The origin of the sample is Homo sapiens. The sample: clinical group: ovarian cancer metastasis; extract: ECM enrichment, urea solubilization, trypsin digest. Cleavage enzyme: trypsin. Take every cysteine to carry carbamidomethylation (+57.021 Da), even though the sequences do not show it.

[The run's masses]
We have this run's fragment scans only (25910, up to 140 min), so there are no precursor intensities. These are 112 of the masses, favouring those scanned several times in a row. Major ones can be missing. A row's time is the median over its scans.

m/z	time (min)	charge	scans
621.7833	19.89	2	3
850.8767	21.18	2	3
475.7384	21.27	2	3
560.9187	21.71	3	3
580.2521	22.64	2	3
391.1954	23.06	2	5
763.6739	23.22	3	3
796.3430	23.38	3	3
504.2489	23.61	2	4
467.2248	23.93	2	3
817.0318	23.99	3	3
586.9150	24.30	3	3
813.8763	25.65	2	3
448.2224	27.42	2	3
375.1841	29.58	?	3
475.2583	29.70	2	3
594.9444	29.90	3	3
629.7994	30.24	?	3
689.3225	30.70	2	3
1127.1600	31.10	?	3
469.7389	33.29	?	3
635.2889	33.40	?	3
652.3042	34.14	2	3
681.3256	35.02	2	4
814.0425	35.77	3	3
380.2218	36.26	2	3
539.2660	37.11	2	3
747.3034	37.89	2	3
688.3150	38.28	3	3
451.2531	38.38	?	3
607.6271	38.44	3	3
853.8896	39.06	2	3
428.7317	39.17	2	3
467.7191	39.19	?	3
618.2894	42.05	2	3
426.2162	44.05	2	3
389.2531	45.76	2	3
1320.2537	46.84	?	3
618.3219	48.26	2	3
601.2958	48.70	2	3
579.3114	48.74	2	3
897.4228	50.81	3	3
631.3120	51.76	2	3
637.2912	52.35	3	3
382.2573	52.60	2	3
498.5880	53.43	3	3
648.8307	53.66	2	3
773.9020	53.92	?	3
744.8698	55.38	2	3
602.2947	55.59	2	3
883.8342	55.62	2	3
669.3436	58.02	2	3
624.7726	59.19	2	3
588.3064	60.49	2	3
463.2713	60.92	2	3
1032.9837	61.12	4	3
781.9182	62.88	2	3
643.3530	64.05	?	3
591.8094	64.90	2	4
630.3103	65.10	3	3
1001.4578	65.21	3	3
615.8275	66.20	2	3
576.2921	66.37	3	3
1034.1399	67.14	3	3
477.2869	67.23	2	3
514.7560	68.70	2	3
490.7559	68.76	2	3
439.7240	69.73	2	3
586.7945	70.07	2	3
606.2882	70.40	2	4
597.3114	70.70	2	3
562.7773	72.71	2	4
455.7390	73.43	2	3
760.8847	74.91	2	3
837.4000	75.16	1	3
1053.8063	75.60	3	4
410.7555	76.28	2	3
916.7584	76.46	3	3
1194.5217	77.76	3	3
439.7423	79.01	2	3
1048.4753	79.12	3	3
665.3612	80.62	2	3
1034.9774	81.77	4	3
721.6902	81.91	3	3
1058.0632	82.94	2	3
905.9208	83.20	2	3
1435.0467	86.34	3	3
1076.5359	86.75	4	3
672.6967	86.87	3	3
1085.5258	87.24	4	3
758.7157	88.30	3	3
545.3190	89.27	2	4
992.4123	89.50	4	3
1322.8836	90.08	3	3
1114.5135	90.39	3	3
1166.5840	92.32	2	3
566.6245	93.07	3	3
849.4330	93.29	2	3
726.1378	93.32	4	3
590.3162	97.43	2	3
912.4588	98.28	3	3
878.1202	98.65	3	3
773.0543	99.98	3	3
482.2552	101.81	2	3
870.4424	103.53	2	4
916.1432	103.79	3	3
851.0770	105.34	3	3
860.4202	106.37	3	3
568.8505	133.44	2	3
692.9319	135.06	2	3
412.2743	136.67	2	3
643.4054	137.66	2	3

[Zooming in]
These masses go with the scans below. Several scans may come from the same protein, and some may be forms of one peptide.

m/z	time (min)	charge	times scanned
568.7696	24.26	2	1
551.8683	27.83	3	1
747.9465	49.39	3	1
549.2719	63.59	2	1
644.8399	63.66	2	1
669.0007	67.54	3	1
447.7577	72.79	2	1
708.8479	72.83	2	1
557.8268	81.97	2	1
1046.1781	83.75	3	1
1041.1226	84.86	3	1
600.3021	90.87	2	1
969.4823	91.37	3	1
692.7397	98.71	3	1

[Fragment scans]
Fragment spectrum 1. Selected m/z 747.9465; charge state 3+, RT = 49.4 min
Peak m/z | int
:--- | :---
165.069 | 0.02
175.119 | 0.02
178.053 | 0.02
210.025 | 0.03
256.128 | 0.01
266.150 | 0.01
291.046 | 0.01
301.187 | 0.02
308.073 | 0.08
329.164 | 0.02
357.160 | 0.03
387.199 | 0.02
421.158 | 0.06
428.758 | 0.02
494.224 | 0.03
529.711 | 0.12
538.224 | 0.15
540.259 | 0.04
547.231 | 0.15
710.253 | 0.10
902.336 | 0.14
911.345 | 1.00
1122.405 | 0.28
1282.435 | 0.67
Shortlist:
* M[+15.9949]CIPASFHCDEESDCPDR (fairly confident)
Source protein: Basement membrane-specific heparan sulfate proteoglycan core protein (HSPG2, P98160)
Labelled peaks:
y1: 175.12
int(PAS): 256.13
b2: 308.07
b3-CH4SO: 357.16
y3: 387.20
b3: 421.16
int(PASFH): 540.26
y4: 547.23
y11 2+: 710.25
y15-H2O 2+: 902.34
y15 2+: 911.35
y9: 1122.41
y10: 1282.44

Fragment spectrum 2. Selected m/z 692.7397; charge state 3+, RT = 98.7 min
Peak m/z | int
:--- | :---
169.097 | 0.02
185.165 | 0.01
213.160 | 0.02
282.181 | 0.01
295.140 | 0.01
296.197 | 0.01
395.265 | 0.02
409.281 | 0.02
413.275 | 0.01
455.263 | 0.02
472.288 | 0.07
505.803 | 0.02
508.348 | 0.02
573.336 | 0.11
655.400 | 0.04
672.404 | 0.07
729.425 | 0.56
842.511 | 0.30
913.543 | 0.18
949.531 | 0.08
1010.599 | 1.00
Shortlist:
* VLVTIEPAGSVPALGVTPTVR (confident)
Source protein: Basement membrane-specific heparan sulfate proteoglycan core protein (HSPG2, P98160)
Labelled peaks:
int(PA): 169.10
a2: 185.17
b2: 213.16
int(PAL): 282.18
b4-H2O: 395.27
b4: 413.28
y4-NH3: 455.26
y4: 472.29
y10 2+: 505.80
b5-H2O: 508.35
y5: 573.34
b6: 655.40
y6: 672.40
y7: 729.43
y8: 842.51
y9: 913.54
b10-H2O: 949.53
y10: 1010.60

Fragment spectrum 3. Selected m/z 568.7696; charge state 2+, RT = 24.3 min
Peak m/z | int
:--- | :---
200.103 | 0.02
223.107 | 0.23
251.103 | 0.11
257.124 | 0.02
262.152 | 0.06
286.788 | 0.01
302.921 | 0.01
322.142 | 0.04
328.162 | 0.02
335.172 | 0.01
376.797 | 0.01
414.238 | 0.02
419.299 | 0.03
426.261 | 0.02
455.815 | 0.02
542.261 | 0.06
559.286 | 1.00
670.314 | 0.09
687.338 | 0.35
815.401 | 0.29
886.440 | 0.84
Shortlist:
* SYAQQPAESR (confident)
Source protein: Basement membrane-specific heparan sulfate proteoglycan core protein (HSPG2, P98160)
Labelled peaks:
int(AQ): 200.10
a2: 223.11
b2: 251.10
int(QQ): 257.12
y2: 262.15
b3: 322.14
int(AQQ): 328.16
y6-H2O 2+: 335.17
y5-NH3: 542.26
y5: 559.29
y6-NH3: 670.31
y6: 687.34
y7: 815.40
y8: 886.44

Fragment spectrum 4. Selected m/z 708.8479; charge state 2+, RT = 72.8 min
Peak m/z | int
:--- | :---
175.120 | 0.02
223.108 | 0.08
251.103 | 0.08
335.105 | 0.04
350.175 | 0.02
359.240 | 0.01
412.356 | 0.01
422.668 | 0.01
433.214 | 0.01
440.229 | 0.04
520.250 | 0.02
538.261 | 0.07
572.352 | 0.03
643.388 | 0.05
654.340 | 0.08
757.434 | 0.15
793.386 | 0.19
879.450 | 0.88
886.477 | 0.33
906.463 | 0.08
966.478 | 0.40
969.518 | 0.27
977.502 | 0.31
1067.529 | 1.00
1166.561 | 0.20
Shortlist:
* SYVTSPQGFQFR (confident)
Source protein: Basement membrane-specific heparan sulfate proteoglycan core protein (HSPG2, P98160)
Labelled peaks:
y1: 175.12
a2: 223.11
b2: 251.10
b3: 350.18
b4-H2O: 433.21
y7 2+: 440.23
b5-H2O: 520.25
b5: 538.26
y5: 654.34
y7: 879.45
y8: 966.48
y9: 1067.53

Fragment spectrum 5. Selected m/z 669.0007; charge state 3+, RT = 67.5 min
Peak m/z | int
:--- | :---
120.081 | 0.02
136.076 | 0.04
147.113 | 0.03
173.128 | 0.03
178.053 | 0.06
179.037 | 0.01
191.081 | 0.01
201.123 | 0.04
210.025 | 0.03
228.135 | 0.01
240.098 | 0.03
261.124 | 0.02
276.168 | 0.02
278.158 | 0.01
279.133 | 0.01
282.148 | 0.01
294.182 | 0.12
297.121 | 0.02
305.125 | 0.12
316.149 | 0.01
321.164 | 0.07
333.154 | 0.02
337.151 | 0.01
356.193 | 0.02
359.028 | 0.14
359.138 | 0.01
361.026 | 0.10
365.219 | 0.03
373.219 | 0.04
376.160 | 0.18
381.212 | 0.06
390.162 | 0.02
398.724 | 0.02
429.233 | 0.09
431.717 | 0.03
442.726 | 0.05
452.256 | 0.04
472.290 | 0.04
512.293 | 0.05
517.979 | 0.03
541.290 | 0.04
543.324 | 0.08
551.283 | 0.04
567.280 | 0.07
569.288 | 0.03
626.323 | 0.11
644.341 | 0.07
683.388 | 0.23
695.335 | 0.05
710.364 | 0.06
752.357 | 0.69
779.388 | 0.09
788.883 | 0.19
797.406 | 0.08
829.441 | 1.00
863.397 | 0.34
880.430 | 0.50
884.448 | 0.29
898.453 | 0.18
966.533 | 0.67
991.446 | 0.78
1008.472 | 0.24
Shortlist:
* ISIDPPSSTVQQGQDASFK (confident)
Source protein: Basement membrane-specific heparan sulfate proteoglycan core protein (HSPG2, P98160)
Labelled peaks:
F immonium: 120.08
y1: 147.11
a2: 173.13
b2: 201.12
int(VQ): 228.14
y2-H2O: 276.17
y2: 294.18
int(SID): 316.15
int(VQQ): 356.19
y3: 381.21
b4: 429.23
y4: 452.26
y5: 567.28
y6: 695.34
b7: 710.36
y7: 752.36
b8-H2O: 779.39
y15 2+: 788.88
b8: 797.41
y8-NH3: 863.40
y8: 880.43
b9: 898.45
y9-NH3: 991.45
y9: 1008.47

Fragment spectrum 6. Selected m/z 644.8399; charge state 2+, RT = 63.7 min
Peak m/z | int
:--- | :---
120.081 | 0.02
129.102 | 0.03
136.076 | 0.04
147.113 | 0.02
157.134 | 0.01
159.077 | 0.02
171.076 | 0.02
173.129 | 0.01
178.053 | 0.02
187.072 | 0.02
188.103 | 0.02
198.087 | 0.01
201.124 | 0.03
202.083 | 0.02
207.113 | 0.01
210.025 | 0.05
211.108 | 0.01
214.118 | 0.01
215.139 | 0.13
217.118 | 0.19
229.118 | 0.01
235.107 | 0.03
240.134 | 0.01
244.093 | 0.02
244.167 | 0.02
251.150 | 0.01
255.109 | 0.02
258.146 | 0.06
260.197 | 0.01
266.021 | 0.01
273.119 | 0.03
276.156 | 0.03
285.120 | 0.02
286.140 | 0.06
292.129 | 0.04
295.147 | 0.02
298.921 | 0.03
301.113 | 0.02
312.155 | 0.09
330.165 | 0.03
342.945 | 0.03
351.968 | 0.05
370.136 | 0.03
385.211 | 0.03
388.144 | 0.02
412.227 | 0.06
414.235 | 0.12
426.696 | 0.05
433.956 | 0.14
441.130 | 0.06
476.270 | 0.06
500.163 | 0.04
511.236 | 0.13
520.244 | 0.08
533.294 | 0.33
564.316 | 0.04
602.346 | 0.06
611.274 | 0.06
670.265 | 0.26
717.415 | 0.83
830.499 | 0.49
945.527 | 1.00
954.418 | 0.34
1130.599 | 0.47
Shortlist:
* ASGGADLALGSIEK (confident)
Source protein: Perilipin-1 (PLIN1, O60240)
Labelled peaks:
y1-H2O: 129.10
y1: 147.11
b2: 159.08
int(SI-CO): 173.13
int(AD): 187.07
a3: 188.10
b3-H2O: 198.09
int(SI): 201.12
int(SGG): 202.08
int(DL): 229.12
int(GAD): 244.09
b4-H2O: 255.11
y2-H2O: 258.15
b4: 273.12
y2: 276.16
int(GGAD): 301.11
int(SIE-H2O): 312.16
int(SIE): 330.17
y4: 476.27
y5: 533.29
y7: 717.42
y8: 830.50
y9: 945.53
y12: 1130.60

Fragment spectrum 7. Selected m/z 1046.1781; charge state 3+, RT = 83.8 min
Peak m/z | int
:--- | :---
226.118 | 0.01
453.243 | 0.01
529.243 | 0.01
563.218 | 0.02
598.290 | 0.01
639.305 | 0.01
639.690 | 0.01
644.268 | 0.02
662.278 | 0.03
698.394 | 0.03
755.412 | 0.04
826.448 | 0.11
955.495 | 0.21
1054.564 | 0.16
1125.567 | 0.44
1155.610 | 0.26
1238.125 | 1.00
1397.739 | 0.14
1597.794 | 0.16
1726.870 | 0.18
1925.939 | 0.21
Shortlist:
* VDTGAM[+15.9949]APGAPQVQAEEAELTVEAGHTATLR (fairly confident)
Source protein: Basement membrane-specific heparan sulfate proteoglycan core protein (HSPG2, P98160)
Labelled peaks:
int(PQ): 226.12
int(PQVQ): 453.24
b7-H2O: 644.27
b7: 662.28
y6: 698.39
y7: 755.41
y8: 826.45
y9: 955.50
y10: 1054.56
y21 2+: 1125.57
y11: 1155.61
y24 2+: 1238.13
y13: 1397.74
y15: 1597.79
y16: 1726.87
y18: 1925.94

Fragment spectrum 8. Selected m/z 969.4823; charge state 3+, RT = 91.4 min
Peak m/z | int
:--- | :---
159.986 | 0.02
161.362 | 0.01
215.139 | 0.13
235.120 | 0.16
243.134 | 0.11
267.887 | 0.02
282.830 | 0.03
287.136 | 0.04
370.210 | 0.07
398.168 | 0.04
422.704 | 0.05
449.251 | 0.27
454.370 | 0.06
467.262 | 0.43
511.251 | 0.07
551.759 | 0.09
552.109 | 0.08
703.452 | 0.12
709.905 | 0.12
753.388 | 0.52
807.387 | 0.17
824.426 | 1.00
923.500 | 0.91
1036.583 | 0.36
Shortlist:
* IESSSASLANGHTLDLNCLVASQAPHTI (fairly confident)
Source protein: Basement membrane-specific heparan sulfate proteoglycan core protein (HSPG2, P98160)
Labelled peaks:
a2: 215.14
int(PH): 235.12
b2: 243.13
int(ASQ): 287.14
y3: 370.21
y4-H2O: 449.25
y4: 467.26
y7: 753.39
y8: 824.43
y9: 923.50
y10: 1036.58

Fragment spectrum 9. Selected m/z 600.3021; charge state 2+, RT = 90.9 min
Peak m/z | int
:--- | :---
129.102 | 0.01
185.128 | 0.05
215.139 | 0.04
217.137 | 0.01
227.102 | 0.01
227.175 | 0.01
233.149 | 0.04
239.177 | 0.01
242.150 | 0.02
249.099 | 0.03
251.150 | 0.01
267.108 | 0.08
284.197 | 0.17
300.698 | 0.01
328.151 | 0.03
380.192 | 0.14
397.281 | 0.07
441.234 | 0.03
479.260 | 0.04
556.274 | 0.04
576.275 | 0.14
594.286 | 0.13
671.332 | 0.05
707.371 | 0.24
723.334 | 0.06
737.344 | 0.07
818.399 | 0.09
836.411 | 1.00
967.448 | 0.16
Shortlist:
* EHIVDLEMLT (confident)
Source protein: EGF-containing fibulin-like extracellular matrix protein 1 (EFEMP1, Q12805)
Labelled peaks:
y2-H2O: 215.14
y2: 233.15
b2-H2O: 249.10
int(HI): 251.15
b2: 267.11
b3: 380.19
b4: 479.26
b5-H2O: 576.28
b5: 594.29
b6: 707.37
b7-H2O: 818.40
b7: 836.41
b8: 967.45

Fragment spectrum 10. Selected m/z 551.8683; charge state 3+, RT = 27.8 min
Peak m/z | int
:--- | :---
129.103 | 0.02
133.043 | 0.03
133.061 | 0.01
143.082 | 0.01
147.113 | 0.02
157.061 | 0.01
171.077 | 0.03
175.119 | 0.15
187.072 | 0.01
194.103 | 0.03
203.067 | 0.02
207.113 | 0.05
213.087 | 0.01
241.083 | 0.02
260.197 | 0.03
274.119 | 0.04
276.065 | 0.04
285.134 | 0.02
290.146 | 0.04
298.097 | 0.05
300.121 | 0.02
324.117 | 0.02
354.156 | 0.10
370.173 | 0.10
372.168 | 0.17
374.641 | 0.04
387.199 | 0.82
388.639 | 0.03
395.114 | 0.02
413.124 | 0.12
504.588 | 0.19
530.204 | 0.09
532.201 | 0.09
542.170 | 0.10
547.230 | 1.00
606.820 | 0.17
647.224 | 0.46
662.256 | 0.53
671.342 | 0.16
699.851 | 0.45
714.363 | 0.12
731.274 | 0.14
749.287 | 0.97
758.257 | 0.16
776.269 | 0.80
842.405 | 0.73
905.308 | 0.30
Compared with scan 1, the neutral mass is about 588.23 Da lighter. Recurring here: that scan's y1, y3 and y4.
Shortlist:
* SFHCDEESDCPDR (confident)
Source protein: Basement membrane-specific heparan sulfate proteoglycan core protein (HSPG2, P98160)
Labelled peaks:
C(cam) immonium: 133.04
y1: 175.12
y3 2+: 194.10
int(SD): 203.07
a2: 207.11
int(PD): 213.09
y4 2+: 274.12
int(CD): 276.07
int(FH): 285.13
y2: 290.15
int(HC): 298.10
b5 2+: 324.12
b3-H2O: 354.16
y3-NH3: 370.17
b3: 372.17
y3: 387.20
b6 2+: 388.64
int(HCD): 413.12
y4-NH3: 530.20
b4: 532.20
int(HCDE): 542.17
y4: 547.23
b5: 647.22
y5: 662.26
y6-H2O: 731.27
y6: 749.29
b6-H2O: 758.26
b6: 776.27
b7: 905.31

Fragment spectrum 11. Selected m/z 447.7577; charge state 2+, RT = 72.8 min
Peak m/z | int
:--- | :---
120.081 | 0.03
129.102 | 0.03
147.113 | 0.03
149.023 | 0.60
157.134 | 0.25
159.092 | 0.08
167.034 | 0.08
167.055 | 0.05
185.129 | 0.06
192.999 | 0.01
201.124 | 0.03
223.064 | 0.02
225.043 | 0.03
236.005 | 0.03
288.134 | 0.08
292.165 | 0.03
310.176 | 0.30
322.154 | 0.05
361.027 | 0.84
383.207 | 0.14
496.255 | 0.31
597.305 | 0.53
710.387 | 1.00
Shortlist:
* AIITWYK (confident)
Source protein: Basement membrane-specific heparan sulfate proteoglycan core protein (HSPG2, P98160)
Labelled peaks:
y1-H2O: 129.10
y1: 147.11
a2: 157.13
W immonium: 159.09
b2: 185.13
int(TW): 288.13
y2-H2O: 292.17
y2: 310.18
y3: 496.26
y4: 597.31
y5: 710.39

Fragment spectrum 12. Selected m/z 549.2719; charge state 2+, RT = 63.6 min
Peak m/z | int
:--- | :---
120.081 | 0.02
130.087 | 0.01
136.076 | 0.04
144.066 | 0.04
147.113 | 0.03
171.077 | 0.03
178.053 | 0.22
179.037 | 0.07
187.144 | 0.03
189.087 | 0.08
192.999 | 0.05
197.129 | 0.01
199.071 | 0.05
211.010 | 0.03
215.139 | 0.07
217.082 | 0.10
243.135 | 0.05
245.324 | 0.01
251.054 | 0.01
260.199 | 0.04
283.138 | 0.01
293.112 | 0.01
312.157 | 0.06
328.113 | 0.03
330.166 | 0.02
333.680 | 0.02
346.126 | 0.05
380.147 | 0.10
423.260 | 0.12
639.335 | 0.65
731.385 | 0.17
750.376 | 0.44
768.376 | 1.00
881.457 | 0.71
Shortlist:
* DTLESEYLK (confident)
Source protein: Basement membrane-specific heparan sulfate proteoglycan core protein (HSPG2, P98160)
Labelled peaks:
y1-NH3: 130.09
Y immonium: 136.08
y1: 147.11
int(TL-CO): 187.14
a2: 189.09
int(TL-H2O): 197.13
b2-H2O: 199.07
int(TL): 215.14
b2: 217.08
int(LE): 243.14
y2: 260.20
int(EY): 293.11
b3-H2O: 312.16
int(ESE-H2O): 328.11
b3: 330.17
int(ESE): 346.13
int(SEY): 380.15
y3: 423.26
y5: 639.34
y6-H2O: 750.38
y6: 768.38
y7: 881.46

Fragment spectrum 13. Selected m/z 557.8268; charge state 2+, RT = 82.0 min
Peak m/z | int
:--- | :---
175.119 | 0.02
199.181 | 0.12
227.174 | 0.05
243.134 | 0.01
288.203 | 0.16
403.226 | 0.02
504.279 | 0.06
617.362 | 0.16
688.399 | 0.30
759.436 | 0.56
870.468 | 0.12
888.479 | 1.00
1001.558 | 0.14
Shortlist:
* LLEAALTDLR (confident)
Source protein: Sushi domain-containing protein 2 (SUSD2, Q9UGT4)
Labelled peaks:
y1: 175.12
a2: 199.18
b2: 227.17
int(LE): 243.13
y2: 288.20
y3: 403.23
y4: 504.28
y5: 617.36
y6: 688.40
y7: 759.44
y8-H2O: 870.47
y8: 888.48
y9: 1001.56

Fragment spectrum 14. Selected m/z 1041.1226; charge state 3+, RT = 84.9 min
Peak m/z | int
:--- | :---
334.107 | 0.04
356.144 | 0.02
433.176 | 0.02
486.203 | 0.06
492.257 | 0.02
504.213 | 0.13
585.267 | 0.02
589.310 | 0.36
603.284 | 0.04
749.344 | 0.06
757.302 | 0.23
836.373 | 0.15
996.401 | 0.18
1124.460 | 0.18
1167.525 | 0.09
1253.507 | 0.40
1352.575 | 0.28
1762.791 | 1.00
Shortlist:
* SMDVAVPEETGQDPALEVEQCSCPPGYR (fairly confident)
Source protein: Basement membrane-specific heparan sulfate proteoglycan core protein (HSPG2, P98160)
Labelled peaks:
b3: 334.11
int(PEE): 356.14
b4: 433.18
b5-H2O: 486.20
y4: 492.26
b5: 504.21
b6-H2O: 585.27
y5: 589.31
b6: 603.28
y6: 749.34
y7: 836.37
y8: 996.40
y9: 1124.46
y10: 1253.51
y11: 1352.58
y15: 1762.79

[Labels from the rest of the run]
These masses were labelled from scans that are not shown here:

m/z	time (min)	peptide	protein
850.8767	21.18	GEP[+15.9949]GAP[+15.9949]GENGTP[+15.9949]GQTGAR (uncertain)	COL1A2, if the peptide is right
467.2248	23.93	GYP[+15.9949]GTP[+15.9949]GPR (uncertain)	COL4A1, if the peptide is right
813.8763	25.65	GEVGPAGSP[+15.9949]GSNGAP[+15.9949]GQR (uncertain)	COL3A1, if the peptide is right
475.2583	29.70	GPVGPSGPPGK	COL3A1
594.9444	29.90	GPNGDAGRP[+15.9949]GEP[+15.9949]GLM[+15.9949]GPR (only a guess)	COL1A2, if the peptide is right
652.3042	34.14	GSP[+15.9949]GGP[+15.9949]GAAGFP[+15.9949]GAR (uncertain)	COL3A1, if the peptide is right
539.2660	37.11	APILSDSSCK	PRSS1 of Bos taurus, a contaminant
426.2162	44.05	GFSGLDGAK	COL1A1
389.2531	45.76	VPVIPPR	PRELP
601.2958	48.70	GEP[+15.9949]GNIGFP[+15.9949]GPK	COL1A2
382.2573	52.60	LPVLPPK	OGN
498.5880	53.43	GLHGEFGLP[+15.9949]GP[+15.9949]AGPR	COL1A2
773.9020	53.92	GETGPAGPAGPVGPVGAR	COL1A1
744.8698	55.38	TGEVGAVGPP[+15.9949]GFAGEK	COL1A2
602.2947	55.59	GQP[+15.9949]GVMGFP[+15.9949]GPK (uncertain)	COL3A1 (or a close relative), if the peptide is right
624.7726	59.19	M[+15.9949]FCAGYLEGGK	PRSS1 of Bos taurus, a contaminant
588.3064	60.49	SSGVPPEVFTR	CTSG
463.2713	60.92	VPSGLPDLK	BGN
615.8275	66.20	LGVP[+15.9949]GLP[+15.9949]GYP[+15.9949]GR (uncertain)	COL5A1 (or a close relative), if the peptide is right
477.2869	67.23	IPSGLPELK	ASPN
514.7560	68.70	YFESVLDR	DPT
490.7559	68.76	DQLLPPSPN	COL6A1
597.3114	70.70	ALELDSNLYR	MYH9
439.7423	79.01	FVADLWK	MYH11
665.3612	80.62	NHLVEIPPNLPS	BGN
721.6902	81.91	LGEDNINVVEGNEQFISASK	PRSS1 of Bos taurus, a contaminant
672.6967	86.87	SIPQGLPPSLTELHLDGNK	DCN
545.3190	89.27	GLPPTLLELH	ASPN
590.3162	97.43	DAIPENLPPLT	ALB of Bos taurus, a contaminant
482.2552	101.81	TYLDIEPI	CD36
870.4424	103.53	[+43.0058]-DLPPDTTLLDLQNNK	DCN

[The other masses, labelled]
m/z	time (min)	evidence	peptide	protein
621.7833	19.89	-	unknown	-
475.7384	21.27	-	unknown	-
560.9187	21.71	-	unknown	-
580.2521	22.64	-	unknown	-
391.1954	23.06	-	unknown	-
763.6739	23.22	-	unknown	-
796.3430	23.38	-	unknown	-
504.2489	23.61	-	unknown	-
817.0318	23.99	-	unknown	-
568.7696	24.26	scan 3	SYAQQPAESR	HSPG2
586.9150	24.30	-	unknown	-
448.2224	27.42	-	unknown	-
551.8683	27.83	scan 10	SFHCDEESDCPDR	HSPG2
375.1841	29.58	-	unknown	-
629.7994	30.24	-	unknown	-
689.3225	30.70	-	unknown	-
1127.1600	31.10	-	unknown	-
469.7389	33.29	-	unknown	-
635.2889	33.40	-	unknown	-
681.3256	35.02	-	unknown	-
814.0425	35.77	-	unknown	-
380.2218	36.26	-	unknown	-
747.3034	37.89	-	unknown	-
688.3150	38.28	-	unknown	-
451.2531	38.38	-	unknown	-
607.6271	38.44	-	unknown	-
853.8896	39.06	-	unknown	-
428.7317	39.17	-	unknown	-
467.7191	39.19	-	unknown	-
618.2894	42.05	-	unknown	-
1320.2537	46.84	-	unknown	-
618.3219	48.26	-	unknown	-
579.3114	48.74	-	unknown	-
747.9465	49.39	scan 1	M[+15.9949]CIPASFHCDEESDCPDR	HSPG2
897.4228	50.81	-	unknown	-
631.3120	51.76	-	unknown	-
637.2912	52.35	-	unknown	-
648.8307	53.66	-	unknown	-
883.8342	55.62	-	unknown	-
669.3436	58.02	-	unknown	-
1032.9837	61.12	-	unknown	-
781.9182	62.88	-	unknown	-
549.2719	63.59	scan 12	DTLESEYLK	HSPG2
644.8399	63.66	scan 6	ASGGADLALGSIEK	PLIN1
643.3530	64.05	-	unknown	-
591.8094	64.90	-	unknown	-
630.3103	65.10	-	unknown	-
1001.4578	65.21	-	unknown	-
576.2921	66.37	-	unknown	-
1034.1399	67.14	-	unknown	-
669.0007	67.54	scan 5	ISIDPPSSTVQQGQDASFK	HSPG2
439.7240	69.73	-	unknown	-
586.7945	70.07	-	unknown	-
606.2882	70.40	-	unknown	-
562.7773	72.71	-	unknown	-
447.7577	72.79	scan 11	AIITWYK	HSPG2
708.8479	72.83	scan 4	SYVTSPQGFQFR	HSPG2
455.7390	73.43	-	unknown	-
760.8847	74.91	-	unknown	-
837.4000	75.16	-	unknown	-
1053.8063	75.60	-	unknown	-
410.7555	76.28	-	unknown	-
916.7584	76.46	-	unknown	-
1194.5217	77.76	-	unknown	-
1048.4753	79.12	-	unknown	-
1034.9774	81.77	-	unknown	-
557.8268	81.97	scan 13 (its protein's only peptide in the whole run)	LLEAALTDLR	SUSD2 (rests on one peptide)
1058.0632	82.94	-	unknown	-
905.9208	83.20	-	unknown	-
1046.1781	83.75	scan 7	VDTGAM[+15.9949]APGAPQVQAEEAELTVEAGHTATLR	HSPG2
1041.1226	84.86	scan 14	SMDVAVPEETGQDPALEVEQCSCPPGYR	HSPG2
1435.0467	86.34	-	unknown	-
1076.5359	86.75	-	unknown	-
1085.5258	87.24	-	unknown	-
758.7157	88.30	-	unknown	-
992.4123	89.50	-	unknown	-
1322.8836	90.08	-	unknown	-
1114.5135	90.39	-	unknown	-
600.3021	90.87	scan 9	EHIVDLEMLT	EFEMP1
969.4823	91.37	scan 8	IESSSASLANGHTLDLNCLVASQAPHTI	HSPG2
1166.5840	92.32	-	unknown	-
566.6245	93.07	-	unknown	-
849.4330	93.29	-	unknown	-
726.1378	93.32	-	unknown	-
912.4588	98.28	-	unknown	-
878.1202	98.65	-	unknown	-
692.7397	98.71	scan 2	VLVTIEPAGSVPALGVTPTVR	HSPG2
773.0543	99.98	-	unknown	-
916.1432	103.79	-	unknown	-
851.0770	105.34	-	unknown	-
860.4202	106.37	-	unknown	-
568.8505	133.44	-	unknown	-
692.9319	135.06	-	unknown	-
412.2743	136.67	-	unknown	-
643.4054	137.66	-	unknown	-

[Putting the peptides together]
- Scans 1, 2, 3, 4, 5, 7, 8, 10, 11, 12 and 14: 11 peptides of Basement membrane-specific heparan sulfate proteoglycan core protein (HSPG2, P98160). These scans cover residues 117-125, 176-187, 380-397, 1092-1101, 1106-1133, 2420-2440, 2538-2565, 2659-2665, 3024-3042 and 3202-3232 of its 4391 residues.